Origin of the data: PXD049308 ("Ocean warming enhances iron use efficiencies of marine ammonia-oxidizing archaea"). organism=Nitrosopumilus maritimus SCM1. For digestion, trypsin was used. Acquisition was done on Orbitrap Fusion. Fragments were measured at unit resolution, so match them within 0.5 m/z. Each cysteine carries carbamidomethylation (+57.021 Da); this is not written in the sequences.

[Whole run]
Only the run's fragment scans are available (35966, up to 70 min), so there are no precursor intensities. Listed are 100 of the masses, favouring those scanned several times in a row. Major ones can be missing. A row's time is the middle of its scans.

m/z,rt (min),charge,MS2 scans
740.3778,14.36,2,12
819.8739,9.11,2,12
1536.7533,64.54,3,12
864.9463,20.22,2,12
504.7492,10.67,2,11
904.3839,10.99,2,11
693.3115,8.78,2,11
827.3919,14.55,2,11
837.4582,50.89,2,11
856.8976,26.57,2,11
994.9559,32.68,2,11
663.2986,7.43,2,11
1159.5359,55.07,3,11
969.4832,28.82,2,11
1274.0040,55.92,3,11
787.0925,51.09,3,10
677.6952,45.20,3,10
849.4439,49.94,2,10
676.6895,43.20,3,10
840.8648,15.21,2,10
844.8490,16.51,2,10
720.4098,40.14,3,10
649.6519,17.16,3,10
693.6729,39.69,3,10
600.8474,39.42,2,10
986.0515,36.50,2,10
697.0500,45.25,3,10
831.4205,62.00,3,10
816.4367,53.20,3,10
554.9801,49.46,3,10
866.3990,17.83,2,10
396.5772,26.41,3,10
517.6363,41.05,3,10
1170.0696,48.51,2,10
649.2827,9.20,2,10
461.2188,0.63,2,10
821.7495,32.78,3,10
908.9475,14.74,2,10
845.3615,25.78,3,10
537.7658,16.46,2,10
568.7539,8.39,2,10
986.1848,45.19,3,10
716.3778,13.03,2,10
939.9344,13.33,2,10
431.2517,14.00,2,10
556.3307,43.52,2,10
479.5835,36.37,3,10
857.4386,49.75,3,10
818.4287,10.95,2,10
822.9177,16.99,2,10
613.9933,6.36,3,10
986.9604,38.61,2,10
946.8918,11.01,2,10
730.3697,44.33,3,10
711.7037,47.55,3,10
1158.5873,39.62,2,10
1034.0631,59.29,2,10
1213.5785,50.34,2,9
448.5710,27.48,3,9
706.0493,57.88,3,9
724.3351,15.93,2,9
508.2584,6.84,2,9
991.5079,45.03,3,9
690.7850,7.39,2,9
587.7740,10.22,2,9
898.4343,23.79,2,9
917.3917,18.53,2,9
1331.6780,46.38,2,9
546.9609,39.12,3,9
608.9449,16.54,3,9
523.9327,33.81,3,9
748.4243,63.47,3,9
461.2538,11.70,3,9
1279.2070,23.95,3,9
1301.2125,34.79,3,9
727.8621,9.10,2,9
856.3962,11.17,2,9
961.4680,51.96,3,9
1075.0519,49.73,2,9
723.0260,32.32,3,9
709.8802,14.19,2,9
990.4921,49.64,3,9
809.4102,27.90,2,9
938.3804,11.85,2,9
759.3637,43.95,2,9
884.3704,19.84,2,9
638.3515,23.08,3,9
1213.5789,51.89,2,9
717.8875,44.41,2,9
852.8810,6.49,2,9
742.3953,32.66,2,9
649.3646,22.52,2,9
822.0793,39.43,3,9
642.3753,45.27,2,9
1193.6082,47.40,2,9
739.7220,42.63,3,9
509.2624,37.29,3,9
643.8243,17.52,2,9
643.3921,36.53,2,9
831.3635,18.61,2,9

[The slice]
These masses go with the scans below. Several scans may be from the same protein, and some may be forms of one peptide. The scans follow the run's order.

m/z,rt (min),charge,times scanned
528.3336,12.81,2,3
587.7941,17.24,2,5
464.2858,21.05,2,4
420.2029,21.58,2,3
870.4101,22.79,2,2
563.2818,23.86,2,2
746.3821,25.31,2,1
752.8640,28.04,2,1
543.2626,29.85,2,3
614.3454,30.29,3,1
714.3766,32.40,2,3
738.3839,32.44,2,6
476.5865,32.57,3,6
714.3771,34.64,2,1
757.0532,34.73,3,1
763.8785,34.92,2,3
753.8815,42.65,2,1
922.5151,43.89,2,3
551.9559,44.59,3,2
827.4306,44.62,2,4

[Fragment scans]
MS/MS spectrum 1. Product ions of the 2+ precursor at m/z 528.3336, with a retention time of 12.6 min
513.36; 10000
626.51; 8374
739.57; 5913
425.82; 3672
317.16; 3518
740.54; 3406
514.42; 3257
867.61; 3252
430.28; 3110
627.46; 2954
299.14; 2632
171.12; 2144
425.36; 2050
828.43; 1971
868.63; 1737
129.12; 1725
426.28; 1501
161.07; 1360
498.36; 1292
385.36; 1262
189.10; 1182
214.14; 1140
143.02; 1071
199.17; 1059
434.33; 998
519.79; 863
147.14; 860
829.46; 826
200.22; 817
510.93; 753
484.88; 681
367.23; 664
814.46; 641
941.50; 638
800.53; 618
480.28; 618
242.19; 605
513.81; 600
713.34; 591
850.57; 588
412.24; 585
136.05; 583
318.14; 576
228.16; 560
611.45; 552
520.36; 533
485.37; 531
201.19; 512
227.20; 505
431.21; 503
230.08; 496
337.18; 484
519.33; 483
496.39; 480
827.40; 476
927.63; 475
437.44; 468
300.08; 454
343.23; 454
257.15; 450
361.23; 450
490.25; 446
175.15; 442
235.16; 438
Interpretation: STQILPLRK (99%)
Protein: Large ribosomal subunit protein uL10 (rpl10, A9A578)
Peaks accounted for: 129.12 -> y1-H2O, 147.14 -> y1, 161.07 -> a2, 171.12 -> b2-H2O, 189.10 -> b2, 299.14 -> b3-H2O, 317.16 -> b3, 412.24 -> b4-H2O, 430.28 -> b4, 431.21 -> b4 M+1, 434.33 -> y7^2+, 484.88 -> y8^2+, 496.39 -> y4-NH3, 513.36 -> y4, 519.33 -> precursor-H2O^2+, 626.51 -> y5, 627.46 -> y5 M+1, 739.57 -> y6, 740.54 -> y6 M+1, 850.57 -> y7-NH3, 867.61 -> y7, 868.63 -> y7 M+1

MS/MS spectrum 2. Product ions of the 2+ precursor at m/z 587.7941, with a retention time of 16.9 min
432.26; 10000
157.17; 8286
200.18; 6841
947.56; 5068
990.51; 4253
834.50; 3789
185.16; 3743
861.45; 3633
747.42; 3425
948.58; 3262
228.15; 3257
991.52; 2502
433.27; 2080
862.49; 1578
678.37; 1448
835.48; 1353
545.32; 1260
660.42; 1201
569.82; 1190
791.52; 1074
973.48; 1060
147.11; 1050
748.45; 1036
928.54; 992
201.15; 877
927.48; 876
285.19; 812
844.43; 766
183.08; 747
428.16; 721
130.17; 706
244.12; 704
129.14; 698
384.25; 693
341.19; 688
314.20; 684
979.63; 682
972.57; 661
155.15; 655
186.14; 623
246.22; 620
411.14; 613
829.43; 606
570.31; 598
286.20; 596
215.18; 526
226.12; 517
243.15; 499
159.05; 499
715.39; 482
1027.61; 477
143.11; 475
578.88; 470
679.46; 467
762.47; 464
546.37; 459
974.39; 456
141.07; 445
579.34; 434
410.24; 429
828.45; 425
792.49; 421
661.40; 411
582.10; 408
Interpretation: ALENSDIPGMK (99%)
Protein: Large ribosomal subunit protein uL10 (rpl10, A9A578)
Peaks accounted for: 129.14 -> y1-H2O, 130.17 -> y1-NH3, 147.11 -> y1, 157.17 -> a2, 185.16 -> b2, 314.20 -> b3, 410.24 -> b4-H2O, 411.14 -> b4-NH3, 428.16 -> b4, 432.26 -> y4, 433.27 -> y4 M+1, 545.32 -> y5, 546.37 -> y5 M+1, 578.88 -> precursor-H2O^2+, 660.42 -> y6, 661.40 -> y6 M+1, 715.39 -> a7, 747.42 -> y7, 748.45 -> y7 M+1, 844.43 -> y8-NH3, 861.45 -> y8, 862.49 -> y8 M+1, 972.57 -> y9-H2O, 973.48 -> y9-NH3, 974.39 -> y9-NH3 M+1, 990.51 -> y9, 991.52 -> y9 M+1

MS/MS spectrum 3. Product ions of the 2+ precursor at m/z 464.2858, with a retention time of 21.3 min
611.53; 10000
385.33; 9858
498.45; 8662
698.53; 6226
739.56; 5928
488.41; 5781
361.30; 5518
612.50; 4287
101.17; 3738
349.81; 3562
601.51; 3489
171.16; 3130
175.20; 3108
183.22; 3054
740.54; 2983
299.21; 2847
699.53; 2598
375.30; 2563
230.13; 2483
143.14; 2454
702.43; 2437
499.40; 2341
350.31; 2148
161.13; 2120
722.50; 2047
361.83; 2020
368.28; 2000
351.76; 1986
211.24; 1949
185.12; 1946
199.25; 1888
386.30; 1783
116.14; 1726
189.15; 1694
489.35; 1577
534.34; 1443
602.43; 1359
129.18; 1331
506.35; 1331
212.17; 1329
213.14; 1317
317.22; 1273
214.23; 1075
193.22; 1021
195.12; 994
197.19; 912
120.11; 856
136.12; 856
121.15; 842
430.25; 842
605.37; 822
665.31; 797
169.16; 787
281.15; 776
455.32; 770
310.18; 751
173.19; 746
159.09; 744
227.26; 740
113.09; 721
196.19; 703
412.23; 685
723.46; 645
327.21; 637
Compared with scan 1, the neutral mass is about 128.10 Da lighter. Recurring here: that scan's b2, b3 and b4. Moved by the same mass: that scan's y4 to 385.33 (y3 here), y5 to 498.45 (y4 here), y6 to 611.53 (y5 here), y7 to 739.56 (y6 here).
Interpretation: STQILPLR (99%)
Protein: Large ribosomal subunit protein uL10 (rpl10, A9A578)
Peaks accounted for: 161.13 -> a2, 171.16 -> b2-H2O, 175.20 -> y1, 189.15 -> b2, 299.21 -> b3-H2O, 317.22 -> b3, 368.28 -> y3-NH3, 385.33 -> y3, 386.30 -> y3 M+1, 412.23 -> b4-H2O, 430.25 -> b4, 455.32 -> precursor-H2O^2+, 498.45 -> y4, 499.40 -> y4 M+1, 611.53 -> y5, 612.50 -> y5 M+1, 722.50 -> y6-NH3, 723.46 -> y6-NH3 M+1, 739.56 -> y6, 740.54 -> y6 M+1

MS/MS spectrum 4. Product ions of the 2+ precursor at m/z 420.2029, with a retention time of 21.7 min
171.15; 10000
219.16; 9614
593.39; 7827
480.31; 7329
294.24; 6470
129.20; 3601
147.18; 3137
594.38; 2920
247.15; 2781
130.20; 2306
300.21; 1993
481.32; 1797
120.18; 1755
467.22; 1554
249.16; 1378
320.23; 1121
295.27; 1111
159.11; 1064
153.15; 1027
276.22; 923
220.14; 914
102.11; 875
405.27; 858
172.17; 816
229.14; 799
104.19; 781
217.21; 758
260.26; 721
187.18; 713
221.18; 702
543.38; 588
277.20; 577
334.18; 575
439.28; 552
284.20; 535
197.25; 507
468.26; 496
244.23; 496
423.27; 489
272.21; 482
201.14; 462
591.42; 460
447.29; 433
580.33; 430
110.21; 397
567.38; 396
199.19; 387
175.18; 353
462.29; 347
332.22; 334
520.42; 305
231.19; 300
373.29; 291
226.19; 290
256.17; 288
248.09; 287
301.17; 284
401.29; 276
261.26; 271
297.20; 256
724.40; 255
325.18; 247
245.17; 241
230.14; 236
Interpretation: DMIGEFK (99%)
Protein: Large ribosomal subunit protein uL10 (rpl10, A9A578)
Peaks accounted for: 104.19 -> imm(M), 120.18 -> imm(F), 129.20 -> y1-H2O, 147.18 -> y1, 219.16 -> a2, 229.14 -> b2-H2O, 247.15 -> b2, 276.22 -> y2-H2O, 294.24 -> y2, 332.22 -> a3, 405.27 -> y3-H2O, 423.27 -> y3, 462.29 -> y4-H2O, 480.31 -> y4, 481.32 -> y4 M+1, 593.39 -> y5, 594.38 -> y5 M+1, 724.40 -> y6

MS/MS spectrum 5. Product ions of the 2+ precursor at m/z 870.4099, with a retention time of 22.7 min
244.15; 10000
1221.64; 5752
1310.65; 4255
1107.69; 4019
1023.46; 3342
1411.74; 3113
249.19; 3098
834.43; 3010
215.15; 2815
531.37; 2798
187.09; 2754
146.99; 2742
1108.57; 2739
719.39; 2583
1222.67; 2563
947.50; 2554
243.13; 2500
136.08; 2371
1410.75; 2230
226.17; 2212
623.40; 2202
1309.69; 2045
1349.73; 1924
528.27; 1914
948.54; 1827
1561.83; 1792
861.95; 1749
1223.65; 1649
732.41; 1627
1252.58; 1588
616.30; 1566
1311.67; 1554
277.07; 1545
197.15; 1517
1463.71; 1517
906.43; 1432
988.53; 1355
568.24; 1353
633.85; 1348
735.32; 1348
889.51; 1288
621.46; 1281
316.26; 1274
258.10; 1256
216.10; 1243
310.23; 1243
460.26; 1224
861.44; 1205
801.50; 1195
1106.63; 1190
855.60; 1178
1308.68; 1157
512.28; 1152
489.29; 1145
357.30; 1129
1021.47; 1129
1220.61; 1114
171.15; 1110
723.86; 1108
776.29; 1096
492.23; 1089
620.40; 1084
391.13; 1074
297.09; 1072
Interpretation: IYNQNCIDGMSSIPK (99%)
Protein: Type II methyltransferase (Nmar_1319, A9A2H6)
Peaks accounted for: 136.08 -> imm(Y), 146.99 -> y1, 226.17 -> y2-H2O, 244.15 -> y2, 249.19 -> a2, 277.07 -> b2, 357.30 -> y3, 391.13 -> b3, 531.37 -> y5, 616.30 -> b5-NH3, 719.39 -> y7, 732.41 -> y13^2+, 776.29 -> b6-NH3, 834.43 -> y8, 861.44 -> precursor-H2O^2+, 906.43 -> b7, 947.50 -> y9, 948.54 -> y9 M+1, 1021.47 -> b8, 1107.69 -> y10, 1108.57 -> y10 M+1, 1221.64 -> y11, 1222.67 -> y11 M+1, 1349.73 -> y12, 1463.71 -> y13

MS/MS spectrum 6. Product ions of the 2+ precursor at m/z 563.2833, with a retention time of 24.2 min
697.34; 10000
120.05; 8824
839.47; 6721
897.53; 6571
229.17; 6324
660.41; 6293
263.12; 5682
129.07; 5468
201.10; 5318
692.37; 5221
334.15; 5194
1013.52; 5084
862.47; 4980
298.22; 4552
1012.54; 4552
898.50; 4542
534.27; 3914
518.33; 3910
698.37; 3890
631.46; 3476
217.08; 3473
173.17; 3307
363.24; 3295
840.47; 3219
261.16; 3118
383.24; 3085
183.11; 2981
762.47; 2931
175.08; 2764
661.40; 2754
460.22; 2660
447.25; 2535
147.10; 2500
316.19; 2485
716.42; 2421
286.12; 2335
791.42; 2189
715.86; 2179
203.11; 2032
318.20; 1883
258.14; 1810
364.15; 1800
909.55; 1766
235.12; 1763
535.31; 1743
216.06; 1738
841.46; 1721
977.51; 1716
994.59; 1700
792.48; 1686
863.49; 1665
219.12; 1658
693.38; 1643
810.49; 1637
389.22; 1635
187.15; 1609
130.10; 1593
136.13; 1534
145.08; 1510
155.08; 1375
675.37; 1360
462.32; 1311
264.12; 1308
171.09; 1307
Interpretation: IDSIYSWNK (99%)
Protein: CutA1 divalent ion tolerance protein (Nmar_0108, A9A147)
Peaks accounted for: 129.07 -> y1-H2O, 136.13 -> imm(Y), 147.10 -> y1, 201.10 -> a2, 229.17 -> b2, 261.16 -> y2, 298.22 -> b3-H2O, 316.19 -> b3, 447.25 -> y3, 534.27 -> y4, 535.31 -> y4 M+1, 697.34 -> y5, 698.37 -> y5 M+1, 810.49 -> y6, 897.53 -> y7, 898.50 -> y7 M+1, 1012.54 -> y8

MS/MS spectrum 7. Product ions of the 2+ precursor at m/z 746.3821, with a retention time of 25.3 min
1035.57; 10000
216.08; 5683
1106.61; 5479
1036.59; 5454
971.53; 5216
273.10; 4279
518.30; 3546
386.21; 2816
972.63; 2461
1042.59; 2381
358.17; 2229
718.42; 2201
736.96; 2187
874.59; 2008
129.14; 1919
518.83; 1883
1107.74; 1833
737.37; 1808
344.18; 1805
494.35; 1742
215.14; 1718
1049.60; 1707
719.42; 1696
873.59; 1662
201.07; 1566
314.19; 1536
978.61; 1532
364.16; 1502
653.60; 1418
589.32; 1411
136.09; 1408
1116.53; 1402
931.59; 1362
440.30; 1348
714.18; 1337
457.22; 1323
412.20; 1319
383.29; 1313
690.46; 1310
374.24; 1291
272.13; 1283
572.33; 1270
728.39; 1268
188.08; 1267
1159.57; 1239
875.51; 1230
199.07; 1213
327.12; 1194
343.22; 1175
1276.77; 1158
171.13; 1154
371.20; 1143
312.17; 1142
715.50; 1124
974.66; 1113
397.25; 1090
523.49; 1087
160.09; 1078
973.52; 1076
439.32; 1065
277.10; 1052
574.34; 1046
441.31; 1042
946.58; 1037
Interpretation: NTGIAPGPM(ox)LTEFK (90%)
Protein: Large ribosomal subunit protein uL10 (rpl10, A9A578)
Peaks accounted for: 129.14 -> y1-H2O, 188.08 -> a2, 199.07 -> b2-NH3, 216.08 -> b2, 273.10 -> b3, 358.17 -> a4, 386.21 -> b4, 439.32 -> b5-H2O, 440.30 -> b5-NH3, 457.22 -> b5, 518.30 -> y9^2+, 690.46 -> b8-H2O, 737.37 -> precursor-H2O^2+, 1035.57 -> y9, 1036.59 -> y9 M+1, 1106.61 -> y10, 1107.74 -> y10 M+1, 1276.77 -> y12

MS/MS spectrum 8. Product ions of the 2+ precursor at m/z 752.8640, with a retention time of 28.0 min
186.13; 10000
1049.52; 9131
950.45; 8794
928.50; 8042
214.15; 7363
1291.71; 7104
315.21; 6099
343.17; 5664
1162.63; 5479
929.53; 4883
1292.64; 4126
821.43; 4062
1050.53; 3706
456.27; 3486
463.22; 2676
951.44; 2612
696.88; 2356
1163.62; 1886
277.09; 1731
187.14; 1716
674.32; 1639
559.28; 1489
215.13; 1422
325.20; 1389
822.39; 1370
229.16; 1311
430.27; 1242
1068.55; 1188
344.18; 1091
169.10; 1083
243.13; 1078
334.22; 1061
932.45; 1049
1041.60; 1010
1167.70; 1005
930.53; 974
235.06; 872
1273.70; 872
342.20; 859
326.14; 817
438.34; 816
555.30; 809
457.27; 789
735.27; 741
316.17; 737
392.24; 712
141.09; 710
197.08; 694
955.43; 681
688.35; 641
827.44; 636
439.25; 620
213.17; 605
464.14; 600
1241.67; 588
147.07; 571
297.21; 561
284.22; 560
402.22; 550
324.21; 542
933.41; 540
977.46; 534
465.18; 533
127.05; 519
Interpretation: NVELVEFDEDPAK (99%)
Protein: Probable transcription termination protein NusA (nusA, A9A465)
Peaks accounted for: 147.07 -> y1, 186.13 -> a2, 197.08 -> b2-NH3, 214.15 -> b2, 297.21 -> y3-H2O, 315.21 -> y3 or a3, 325.20 -> b3-H2O, 343.17 -> b3, 402.22 -> y7-H2O^2+, 430.27 -> y4, 438.34 -> b4-H2O, 456.27 -> b4, 457.27 -> b4 M+1, 555.30 -> b5, 559.28 -> y5, 674.32 -> y6, 821.43 -> y7, 822.39 -> y7 M+1, 928.50 -> b8-H2O, 929.53 -> b8-H2O M+1, 932.45 -> y8-H2O, 950.45 -> y8, 951.44 -> y8 M+1, 1049.52 -> y9, 1050.53 -> y9 M+1, 1162.63 -> y10, 1163.62 -> y10 M+1, 1273.70 -> y11-H2O, 1291.71 -> y11, 1292.64 -> y11 M+1

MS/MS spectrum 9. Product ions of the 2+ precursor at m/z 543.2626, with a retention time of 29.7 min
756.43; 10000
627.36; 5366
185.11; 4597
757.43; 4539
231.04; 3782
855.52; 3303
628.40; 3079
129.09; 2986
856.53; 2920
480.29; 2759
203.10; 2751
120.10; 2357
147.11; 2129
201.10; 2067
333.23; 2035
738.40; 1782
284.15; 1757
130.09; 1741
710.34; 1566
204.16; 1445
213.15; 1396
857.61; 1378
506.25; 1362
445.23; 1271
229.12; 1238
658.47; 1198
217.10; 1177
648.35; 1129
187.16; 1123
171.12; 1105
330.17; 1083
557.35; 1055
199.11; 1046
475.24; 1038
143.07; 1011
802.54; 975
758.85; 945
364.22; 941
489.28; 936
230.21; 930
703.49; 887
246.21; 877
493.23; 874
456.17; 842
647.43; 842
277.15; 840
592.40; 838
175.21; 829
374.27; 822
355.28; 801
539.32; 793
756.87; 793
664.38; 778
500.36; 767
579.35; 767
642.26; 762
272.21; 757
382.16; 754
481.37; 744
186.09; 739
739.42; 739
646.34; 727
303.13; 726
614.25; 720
Interpretation: DDVEFFSVK (99%)
Protein: Large ribosomal subunit protein uL10 (rpl10, A9A578)
Peaks accounted for: 120.10 -> imm(F), 129.09 -> y1-H2O, 147.11 -> y1, 203.10 -> a2, 213.15 -> b2-H2O, 229.12 -> y2-NH3, 231.04 -> b2, 246.21 -> y2, 330.17 -> b3, 333.23 -> y3, 480.29 -> y4, 481.37 -> y4 M+1, 627.36 -> y5, 738.40 -> y6-H2O, 756.43 -> y6, 855.52 -> y7

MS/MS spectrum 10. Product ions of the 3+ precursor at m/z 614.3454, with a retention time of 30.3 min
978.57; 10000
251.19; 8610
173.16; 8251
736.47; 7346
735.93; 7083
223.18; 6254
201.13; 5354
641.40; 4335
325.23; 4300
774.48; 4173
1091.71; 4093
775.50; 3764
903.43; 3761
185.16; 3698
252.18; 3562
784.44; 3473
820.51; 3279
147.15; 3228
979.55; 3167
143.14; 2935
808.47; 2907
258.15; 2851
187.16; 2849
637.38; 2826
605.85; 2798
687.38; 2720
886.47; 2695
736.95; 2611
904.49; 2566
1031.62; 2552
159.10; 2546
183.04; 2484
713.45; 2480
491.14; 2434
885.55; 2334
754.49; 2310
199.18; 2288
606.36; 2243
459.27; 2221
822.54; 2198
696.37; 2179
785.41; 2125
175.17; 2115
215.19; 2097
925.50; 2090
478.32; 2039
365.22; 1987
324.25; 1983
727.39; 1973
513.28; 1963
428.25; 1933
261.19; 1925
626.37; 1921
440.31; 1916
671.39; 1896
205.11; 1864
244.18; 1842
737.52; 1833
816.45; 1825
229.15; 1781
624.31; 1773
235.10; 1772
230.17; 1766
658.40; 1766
Interpretation: EAGIPTKIDQGTIWIAK (99%)
Protein: Large ribosomal subunit protein uL10 (rpl10, A9A578)
Peaks accounted for: 147.15 -> y1, 159.10 -> imm(W), 173.16 -> a2, 183.04 -> b2-H2O, 201.13 -> b2, 258.15 -> b3, 440.31 -> a5, 491.14 -> y13^3+, 606.36 -> b12^2+, 687.38 -> y12^2+, 713.45 -> y6-H2O, 735.93 -> y13^2+, 925.50 -> b9, 1031.62 -> y9

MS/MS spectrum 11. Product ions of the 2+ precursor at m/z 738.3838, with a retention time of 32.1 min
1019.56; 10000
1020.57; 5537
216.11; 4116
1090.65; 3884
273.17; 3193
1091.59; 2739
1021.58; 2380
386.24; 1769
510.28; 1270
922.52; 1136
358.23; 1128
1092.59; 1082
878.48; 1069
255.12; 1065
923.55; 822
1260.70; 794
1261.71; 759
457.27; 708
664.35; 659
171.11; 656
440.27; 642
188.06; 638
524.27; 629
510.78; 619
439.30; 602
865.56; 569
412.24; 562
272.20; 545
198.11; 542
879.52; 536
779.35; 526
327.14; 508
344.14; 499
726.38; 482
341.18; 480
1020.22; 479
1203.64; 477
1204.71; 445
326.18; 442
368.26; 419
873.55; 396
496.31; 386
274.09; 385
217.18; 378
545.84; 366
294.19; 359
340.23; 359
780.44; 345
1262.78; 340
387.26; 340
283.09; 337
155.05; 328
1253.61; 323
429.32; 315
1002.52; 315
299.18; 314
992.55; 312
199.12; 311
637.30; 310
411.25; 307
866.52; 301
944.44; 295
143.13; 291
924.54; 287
Against scan 7, this peptide measures about 16.00 Da lighter. Shared peaks include that scan's b2, b3, b4 and b5. Shifted by that mass, divided by the ion's charge: that scan's y9 to 1019.56, y9^2+ to 510.28, y10 to 1090.65, y12 to 1260.70.
Interpretation: NTGIAPGPMLTEFK (99%)
Protein: Large ribosomal subunit protein uL10 (rpl10, A9A578)
Peaks accounted for: 188.06 -> a2, 198.11 -> b2-H2O, 216.11 -> b2, 255.12 -> b3-H2O, 273.17 -> b3, 294.19 -> y2, 358.23 -> a4, 368.26 -> b4-H2O, 386.24 -> b4, 387.26 -> b4 M+1, 429.32 -> a5, 439.30 -> b5-H2O, 440.27 -> b5-NH3, 457.27 -> b5, 510.28 -> y9^2+, 524.27 -> y4, 545.84 -> y10^2+, 637.30 -> y5, 865.56 -> y7, 866.52 -> y7 M+1, 922.52 -> y8, 923.55 -> y8 M+1, 1002.52 -> y9-NH3, 1019.56 -> y9, 1090.65 -> y10, 1091.59 -> y10 M+1, 1203.64 -> y11, 1204.71 -> y11 M+1, 1260.70 -> y12, 1261.71 -> y12 M+1

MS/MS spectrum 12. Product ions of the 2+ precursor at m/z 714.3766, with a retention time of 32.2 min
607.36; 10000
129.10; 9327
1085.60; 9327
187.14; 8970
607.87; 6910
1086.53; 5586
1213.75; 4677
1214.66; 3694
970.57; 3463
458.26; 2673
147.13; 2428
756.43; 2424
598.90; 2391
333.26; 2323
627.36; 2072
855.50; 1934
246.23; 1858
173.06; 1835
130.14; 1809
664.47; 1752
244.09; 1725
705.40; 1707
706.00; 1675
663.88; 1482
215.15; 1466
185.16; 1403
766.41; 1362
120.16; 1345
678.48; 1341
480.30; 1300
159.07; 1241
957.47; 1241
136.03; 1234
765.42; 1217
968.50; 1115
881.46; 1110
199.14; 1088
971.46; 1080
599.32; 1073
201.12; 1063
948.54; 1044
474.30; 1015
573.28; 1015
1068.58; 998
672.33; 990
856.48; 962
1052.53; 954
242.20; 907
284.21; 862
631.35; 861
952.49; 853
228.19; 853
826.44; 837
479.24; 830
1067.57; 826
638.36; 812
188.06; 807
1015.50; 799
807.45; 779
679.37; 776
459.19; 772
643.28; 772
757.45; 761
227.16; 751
Against scan 9, this peptide measures about 342.23 Da heavier. Shared peaks include that scan's y1, y2, y3, y4, y5, y6 and y7. Moved by the same mass: scan 9's b2 to 573.28 (b5 here), b3 to 672.33 (b6 here).
Interpretation: TLKDDVEFFSVK (99%)
Protein: Large ribosomal subunit protein uL10 (rpl10, A9A578)
Peaks accounted for: 120.16 -> imm(F), 129.10 -> y1-H2O, 147.13 -> y1, 187.14 -> a2, 215.15 -> b2, 228.19 -> y2-H2O, 246.23 -> y2, 333.26 -> y3, 458.26 -> b4, 459.19 -> b4 M+1, 480.30 -> y4, 573.28 -> b5, 607.36 -> y10^2+, 627.36 -> y5, 663.88 -> y11^2+, 672.33 -> b6, 705.40 -> precursor-H2O^2+, 756.43 -> y6, 757.45 -> y6 M+1, 855.50 -> y7, 856.48 -> y7 M+1, 948.54 -> b8, 952.49 -> y8-H2O, 970.57 -> y8, 971.46 -> y8 M+1, 1067.57 -> y9-H2O or a9, 1085.60 -> y9, 1086.53 -> y9 M+1, 1213.75 -> y10, 1214.66 -> y10 M+1

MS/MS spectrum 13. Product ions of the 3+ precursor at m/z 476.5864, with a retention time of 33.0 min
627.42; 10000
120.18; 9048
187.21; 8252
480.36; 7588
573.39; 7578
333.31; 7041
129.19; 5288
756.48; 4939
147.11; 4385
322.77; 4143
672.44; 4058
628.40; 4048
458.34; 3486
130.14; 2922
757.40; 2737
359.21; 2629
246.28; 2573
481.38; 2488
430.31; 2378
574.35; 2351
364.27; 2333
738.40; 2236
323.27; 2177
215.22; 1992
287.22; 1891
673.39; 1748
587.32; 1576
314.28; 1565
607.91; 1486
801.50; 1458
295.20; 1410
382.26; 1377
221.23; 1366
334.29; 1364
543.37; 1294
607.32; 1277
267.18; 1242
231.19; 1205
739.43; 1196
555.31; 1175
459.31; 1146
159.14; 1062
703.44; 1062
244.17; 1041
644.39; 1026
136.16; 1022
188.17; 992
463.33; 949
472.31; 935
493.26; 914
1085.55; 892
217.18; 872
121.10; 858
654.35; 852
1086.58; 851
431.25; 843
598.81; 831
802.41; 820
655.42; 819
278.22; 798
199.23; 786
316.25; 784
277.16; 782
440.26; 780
Same neutral mass as scan 12, in a different charge state. Recurring here: that scan's y1, y2, y3, y4, y5, y6, y9 and y10^2+.
Interpretation: TLKDDVEFFSVK (99%)
Protein: Large ribosomal subunit protein uL10 (rpl10, A9A578)
Peaks accounted for: 120.18 -> imm(F), 129.19 -> y1-H2O, 147.11 -> y1, 187.21 -> a2, 215.22 -> b2, 246.28 -> y2, 278.22 -> b5-H2O^2+, 287.22 -> b5^2+, 314.28 -> y5^2+, 316.25 -> y3-NH3, 333.31 -> y3, 430.31 -> a4, 440.26 -> b4-H2O, 458.34 -> b4, 459.31 -> b4 M+1, 463.33 -> y4-NH3, 480.36 -> y4, 481.38 -> y4 M+1, 543.37 -> y9^2+, 555.31 -> b5-H2O, 573.39 -> b5, 574.35 -> b5 M+1, 607.32 -> y10^2+, 627.42 -> y5, 628.40 -> y5 M+1, 672.44 -> b6, 673.39 -> b6 M+1, 756.48 -> y6, 757.40 -> y6 M+1, 801.50 -> b7, 802.41 -> b7 M+1, 1085.55 -> y9

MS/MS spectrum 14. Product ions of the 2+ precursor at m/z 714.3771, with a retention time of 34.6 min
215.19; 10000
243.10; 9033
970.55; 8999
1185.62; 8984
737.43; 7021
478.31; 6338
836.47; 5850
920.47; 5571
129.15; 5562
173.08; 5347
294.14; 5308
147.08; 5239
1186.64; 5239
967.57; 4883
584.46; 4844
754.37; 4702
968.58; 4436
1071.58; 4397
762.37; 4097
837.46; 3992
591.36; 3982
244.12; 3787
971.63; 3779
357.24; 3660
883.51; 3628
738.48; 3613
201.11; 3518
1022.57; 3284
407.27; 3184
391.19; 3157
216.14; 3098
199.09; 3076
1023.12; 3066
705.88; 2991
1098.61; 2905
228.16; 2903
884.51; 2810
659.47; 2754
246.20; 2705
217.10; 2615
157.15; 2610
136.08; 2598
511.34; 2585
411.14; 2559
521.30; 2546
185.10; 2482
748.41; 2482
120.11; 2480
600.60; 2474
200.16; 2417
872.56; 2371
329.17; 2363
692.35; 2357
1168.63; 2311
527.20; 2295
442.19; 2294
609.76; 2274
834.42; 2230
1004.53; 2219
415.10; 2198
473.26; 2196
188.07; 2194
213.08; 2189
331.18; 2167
Interpretation: IENTSEYIAIFK (99%)
Protein: CutA1 divalent ion tolerance protein (Nmar_0108, A9A147)
Peaks accounted for: 120.11 -> imm(F), 129.15 -> y1-H2O, 136.08 -> imm(Y), 147.08 -> y1, 215.19 -> a2, 243.10 -> b2, 294.14 -> y2, 329.17 -> a3, 357.24 -> b3, 407.27 -> y3, 442.19 -> y7^2+, 478.31 -> y4, 527.20 -> b5-H2O, 591.36 -> y5, 754.37 -> y6, 883.51 -> y7, 970.55 -> y8, 971.63 -> y8 M+1, 1004.53 -> b9-NH3, 1071.58 -> y9, 1168.63 -> y10-NH3, 1185.62 -> y10, 1186.64 -> y10 M+1

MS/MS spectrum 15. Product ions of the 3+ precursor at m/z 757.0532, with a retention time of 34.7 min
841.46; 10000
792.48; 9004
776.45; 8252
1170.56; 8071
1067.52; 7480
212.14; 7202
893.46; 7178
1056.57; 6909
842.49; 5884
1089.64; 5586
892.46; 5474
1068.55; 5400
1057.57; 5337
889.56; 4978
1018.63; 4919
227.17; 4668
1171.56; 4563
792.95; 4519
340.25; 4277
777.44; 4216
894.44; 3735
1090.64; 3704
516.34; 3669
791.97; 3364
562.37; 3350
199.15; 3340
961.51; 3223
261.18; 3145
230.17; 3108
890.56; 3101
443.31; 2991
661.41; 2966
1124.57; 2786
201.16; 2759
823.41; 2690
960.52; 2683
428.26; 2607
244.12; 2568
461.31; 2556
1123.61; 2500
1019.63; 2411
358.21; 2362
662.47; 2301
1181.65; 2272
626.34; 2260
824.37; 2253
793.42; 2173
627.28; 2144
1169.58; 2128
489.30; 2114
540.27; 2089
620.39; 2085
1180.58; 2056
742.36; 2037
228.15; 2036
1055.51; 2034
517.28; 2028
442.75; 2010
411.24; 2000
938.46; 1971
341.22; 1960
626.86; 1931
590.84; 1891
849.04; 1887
Interpretation: ETHPYNVPEIAEIDVTSINK (99%)
Protein: CutA1 divalent ion tolerance protein (Nmar_0108, A9A147)
Peaks accounted for: 244.12 -> y2-NH3, 261.18 -> y2, 340.25 -> a3, 443.31 -> y4-H2O, 461.31 -> y4, 562.37 -> y5, 590.84 -> b10^2+, 626.34 -> b11^2+, 661.41 -> y6, 742.36 -> b6, 776.45 -> y7, 777.44 -> y7 M+1, 823.41 -> b7-H2O, 841.46 -> b7, 842.49 -> b7 M+1, 889.56 -> y8, 890.56 -> y8 M+1, 938.46 -> b8, 1018.63 -> y9, 1019.63 -> y9 M+1, 1067.52 -> b9, 1068.55 -> b9 M+1, 1089.64 -> y10, 1090.64 -> y10 M+1, 1180.58 -> b10

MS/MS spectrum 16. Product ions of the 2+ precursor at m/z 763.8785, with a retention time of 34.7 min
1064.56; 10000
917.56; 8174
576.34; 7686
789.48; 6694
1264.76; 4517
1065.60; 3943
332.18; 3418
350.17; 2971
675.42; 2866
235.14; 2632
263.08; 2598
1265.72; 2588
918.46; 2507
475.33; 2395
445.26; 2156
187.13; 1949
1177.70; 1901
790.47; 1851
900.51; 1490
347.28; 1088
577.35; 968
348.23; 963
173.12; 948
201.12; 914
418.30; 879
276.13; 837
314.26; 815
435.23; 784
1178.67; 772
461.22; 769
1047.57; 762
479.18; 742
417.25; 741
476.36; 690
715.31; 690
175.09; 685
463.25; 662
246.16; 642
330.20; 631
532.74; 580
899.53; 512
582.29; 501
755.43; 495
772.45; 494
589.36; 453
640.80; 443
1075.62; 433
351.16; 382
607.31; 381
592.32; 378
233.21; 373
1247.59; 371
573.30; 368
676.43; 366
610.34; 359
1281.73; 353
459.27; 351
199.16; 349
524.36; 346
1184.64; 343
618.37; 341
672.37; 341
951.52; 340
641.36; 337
Interpretation: MMSLFQNVTGATAR (99%)
Protein: Probable transcription termination protein NusA (nusA, A9A465)
Peaks accounted for: 175.09 -> y1, 235.14 -> a2, 246.16 -> y2, 263.08 -> b2, 330.20 -> y3-NH3, 332.18 -> b3-H2O, 347.28 -> y3, 350.17 -> b3, 351.16 -> b3 M+1, 418.30 -> y4, 435.23 -> a4, 445.26 -> b4-H2O, 459.27 -> y9^2+, 463.25 -> b4, 475.33 -> y5, 476.36 -> y5 M+1, 532.74 -> y10^2+, 576.34 -> y6, 577.35 -> y6 M+1, 582.29 -> a5, 589.36 -> y11^2+, 592.32 -> b5-H2O, 610.34 -> b5, 675.42 -> y7, 676.43 -> y7 M+1, 772.45 -> y8-NH3, 789.48 -> y8, 790.47 -> y8 M+1, 899.53 -> y9-H2O, 900.51 -> y9-NH3, 917.56 -> y9, 918.46 -> y9 M+1, 951.52 -> b8, 1047.57 -> y10-NH3, 1064.56 -> y10, 1065.60 -> y10 M+1, 1177.70 -> y11, 1178.67 -> y11 M+1, 1247.59 -> y12-NH3, 1264.76 -> y12, 1265.72 -> y12 M+1, 1281.73 -> b12

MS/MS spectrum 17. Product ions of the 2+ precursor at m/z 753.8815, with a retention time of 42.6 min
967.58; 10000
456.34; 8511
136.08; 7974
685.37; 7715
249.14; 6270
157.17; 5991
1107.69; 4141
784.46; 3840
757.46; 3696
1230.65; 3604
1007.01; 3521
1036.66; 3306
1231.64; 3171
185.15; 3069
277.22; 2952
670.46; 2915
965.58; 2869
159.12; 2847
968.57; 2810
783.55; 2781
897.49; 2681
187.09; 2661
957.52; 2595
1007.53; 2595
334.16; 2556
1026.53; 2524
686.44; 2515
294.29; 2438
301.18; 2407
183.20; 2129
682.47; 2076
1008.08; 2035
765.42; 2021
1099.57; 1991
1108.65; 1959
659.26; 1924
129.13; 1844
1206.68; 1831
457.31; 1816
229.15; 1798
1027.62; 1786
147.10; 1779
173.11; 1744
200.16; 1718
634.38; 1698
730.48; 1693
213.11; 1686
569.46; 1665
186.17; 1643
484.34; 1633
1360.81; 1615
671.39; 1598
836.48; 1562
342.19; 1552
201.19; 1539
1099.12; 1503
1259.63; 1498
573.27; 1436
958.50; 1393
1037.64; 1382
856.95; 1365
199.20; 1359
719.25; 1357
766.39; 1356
Interpretation: YLGFEIVPDYYK (99%)
Protein: Type II methyltransferase (Nmar_1319, A9A2H6)
Peaks accounted for: 129.13 -> y1-H2O, 147.10 -> y1, 249.14 -> a2, 277.22 -> b2, 334.16 -> b3, 685.37 -> y5, 686.44 -> y5 M+1, 784.46 -> y6, 897.49 -> y7, 1026.53 -> y8, 1027.62 -> y8 M+1, 1230.65 -> y10, 1231.64 -> y10 M+1, 1360.81 -> b11

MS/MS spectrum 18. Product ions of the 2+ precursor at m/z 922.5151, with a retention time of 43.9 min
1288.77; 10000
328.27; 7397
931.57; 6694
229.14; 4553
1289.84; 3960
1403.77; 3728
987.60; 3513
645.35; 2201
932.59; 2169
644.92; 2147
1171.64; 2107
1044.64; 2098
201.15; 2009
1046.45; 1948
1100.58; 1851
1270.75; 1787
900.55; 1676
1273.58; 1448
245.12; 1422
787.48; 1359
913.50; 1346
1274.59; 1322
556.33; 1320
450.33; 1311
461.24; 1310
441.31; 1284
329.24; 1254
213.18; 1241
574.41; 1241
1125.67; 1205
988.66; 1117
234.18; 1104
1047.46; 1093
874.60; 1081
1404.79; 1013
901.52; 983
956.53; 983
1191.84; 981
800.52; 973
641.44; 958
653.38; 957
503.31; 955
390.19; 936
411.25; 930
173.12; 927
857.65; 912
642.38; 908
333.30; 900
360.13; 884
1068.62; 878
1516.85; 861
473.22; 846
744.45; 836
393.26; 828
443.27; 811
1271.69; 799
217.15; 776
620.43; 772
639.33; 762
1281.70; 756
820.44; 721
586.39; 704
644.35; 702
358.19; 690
Interpretation: DIVLDPFIGSGQVAVVSK (99%)
Protein: Type II methyltransferase (Nmar_1319, A9A2H6)
Peaks accounted for: 201.15 -> a2, 217.15 -> y2-NH3, 229.14 -> b2, 234.18 -> y2, 328.27 -> b3, 333.30 -> y3, 441.31 -> b4, 503.31 -> y5, 556.33 -> b5, 645.35 -> y13^2+, 653.38 -> b6, 787.48 -> y8, 800.52 -> b7, 874.60 -> y9, 931.57 -> y10, 932.59 -> y10 M+1, 1044.64 -> y11, 1191.84 -> y12, 1270.75 -> y13-H2O, 1288.77 -> y13, 1289.84 -> y13 M+1, 1403.77 -> y14, 1404.79 -> y14 M+1, 1516.85 -> y15

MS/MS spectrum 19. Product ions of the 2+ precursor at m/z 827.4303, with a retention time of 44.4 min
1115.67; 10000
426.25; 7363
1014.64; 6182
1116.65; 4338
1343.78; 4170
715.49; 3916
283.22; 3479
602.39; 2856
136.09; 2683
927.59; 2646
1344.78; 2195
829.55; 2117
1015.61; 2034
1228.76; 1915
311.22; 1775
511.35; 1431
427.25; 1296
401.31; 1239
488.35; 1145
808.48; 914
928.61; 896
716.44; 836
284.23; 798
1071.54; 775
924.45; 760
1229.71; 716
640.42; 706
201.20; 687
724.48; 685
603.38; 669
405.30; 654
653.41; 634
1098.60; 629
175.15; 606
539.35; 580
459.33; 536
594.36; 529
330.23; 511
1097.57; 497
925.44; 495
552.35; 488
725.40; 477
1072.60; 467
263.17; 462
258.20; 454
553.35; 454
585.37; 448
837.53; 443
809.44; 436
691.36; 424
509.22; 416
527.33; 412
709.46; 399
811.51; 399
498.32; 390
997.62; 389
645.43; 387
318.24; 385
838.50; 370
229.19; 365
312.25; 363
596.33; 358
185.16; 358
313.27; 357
Interpretation: YFDITSVLINSPER (99%)
Protein: Probable transcription termination protein NusA (nusA, A9A465)
Peaks accounted for: 175.15 -> y1, 283.22 -> a2, 311.22 -> b2, 401.31 -> y3, 426.25 -> b3, 427.25 -> b3 M+1, 488.35 -> y4, 511.35 -> a4, 539.35 -> b4, 585.37 -> y5-NH3, 602.39 -> y5, 603.38 -> y5 M+1, 640.42 -> b5, 709.46 -> b6-H2O, 715.49 -> y6, 716.44 -> y6 M+1, 808.48 -> b7-H2O, 809.44 -> b7-H2O M+1, 811.51 -> y7-NH3, 927.59 -> y8, 928.61 -> y8 M+1, 997.62 -> y9-NH3, 1014.64 -> y9, 1015.61 -> y9 M+1, 1098.60 -> y10-NH3, 1115.67 -> y10, 1116.65 -> y10 M+1, 1228.76 -> y11, 1229.71 -> y11 M+1, 1343.78 -> y12, 1344.78 -> y12 M+1

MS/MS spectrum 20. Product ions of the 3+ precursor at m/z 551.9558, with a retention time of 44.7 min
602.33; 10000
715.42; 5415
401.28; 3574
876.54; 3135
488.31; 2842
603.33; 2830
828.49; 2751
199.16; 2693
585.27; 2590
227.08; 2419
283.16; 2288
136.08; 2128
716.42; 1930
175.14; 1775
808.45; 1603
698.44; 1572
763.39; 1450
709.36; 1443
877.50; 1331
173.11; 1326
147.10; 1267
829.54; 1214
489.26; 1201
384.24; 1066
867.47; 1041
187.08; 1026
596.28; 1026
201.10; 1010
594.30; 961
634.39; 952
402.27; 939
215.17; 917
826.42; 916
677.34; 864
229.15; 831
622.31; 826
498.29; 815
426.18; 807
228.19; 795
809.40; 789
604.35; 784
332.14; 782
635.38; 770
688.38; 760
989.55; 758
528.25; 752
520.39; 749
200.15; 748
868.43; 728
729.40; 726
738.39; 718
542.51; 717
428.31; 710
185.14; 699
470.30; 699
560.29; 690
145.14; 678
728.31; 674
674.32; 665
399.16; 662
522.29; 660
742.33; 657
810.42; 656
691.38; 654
Same neutral mass as scan 19, in a different charge state and at about the same time. The peaks in common include scan 19's b3, y1, y3, y4, y5 and y6.
Interpretation: YFDITSVLINSPER (99%)
Protein: Probable transcription termination protein NusA (nusA, A9A465)
Peaks accounted for: 136.08 -> imm(Y), 175.14 -> y1, 283.16 -> a2, 384.24 -> y3-NH3, 401.28 -> y3, 402.27 -> y3 M+1, 426.18 -> b3, 488.31 -> y4, 489.26 -> y4 M+1, 585.27 -> y5-NH3, 602.33 -> y5, 603.33 -> y5 M+1, 622.31 -> b5-H2O, 709.36 -> b6-H2O, 715.42 -> y6, 716.42 -> y6 M+1, 808.45 -> b7-H2O, 809.40 -> b7-H2O M+1, 826.42 -> b7, 828.49 -> y7, 829.54 -> y7 M+1

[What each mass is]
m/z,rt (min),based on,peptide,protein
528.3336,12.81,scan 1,STQILPLRK,rpl10
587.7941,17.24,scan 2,ALENSDIPGMK,rpl10
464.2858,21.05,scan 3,STQILPLR,rpl10
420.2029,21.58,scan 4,DMIGEFK,rpl10
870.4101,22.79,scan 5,IYNQNCIDGMSSIPK,Type II methyltransferase (A9A2H6)
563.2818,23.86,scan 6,IDSIYSWNK,CutA1 divalent ion tolerance protein (A9A147)
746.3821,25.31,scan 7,NTGIAPGPM(ox)LTEFK,rpl10
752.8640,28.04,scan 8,NVELVEFDEDPAK,nusA
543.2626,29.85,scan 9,DDVEFFSVK,rpl10
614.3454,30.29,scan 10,EAGIPTKIDQGTIWIAK,rpl10
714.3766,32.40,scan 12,TLKDDVEFFSVK,rpl10
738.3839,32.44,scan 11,NTGIAPGPMLTEFK,rpl10
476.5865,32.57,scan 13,TLKDDVEFFSVK,rpl10
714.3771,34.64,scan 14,IENTSEYIAIFK,CutA1 divalent ion tolerance protein (A9A147)
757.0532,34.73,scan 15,ETHPYNVPEIAEIDVTSINK,CutA1 divalent ion tolerance protein (A9A147)
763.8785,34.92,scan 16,MMSLFQNVTGATAR,nusA
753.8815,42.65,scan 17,YLGFEIVPDYYK,Type II methyltransferase (A9A2H6)
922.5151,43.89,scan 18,DIVLDPFIGSGQVAVVSK,Type II methyltransferase (A9A2H6)
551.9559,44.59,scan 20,YFDITSVLINSPER,nusA
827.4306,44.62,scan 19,YFDITSVLINSPER,nusA

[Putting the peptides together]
- Scans 1, 2, 3, 4, 7, 9, 10, 11, 12 and 13: 8 peptides of Large ribosomal subunit protein uL10 (rpl10, A9A578). These scans cover residues 39-59, 66-83 and 127-157 of its 288 residues.
- Scans 5, 17 and 18: 3 peptides of Type II methyltransferase (Nmar_1319, A9A2H6). These scans cover residues 9-23, 207-224 and 230-241 of its 258 residues.
- Scans 6, 14 and 15: 3 peptides of CutA1 divalent ion tolerance protein (Nmar_0108, A9A147). These scans cover residues 37-45, 47-58 and 73-92 of its 103 residues.
- Scans 8, 16, 19 and 20: 3 peptides of Probable transcription termination protein NusA (nusA, A9A465). These scans cover residues 14-27, 68-80 and 136-149 of its 154 residues.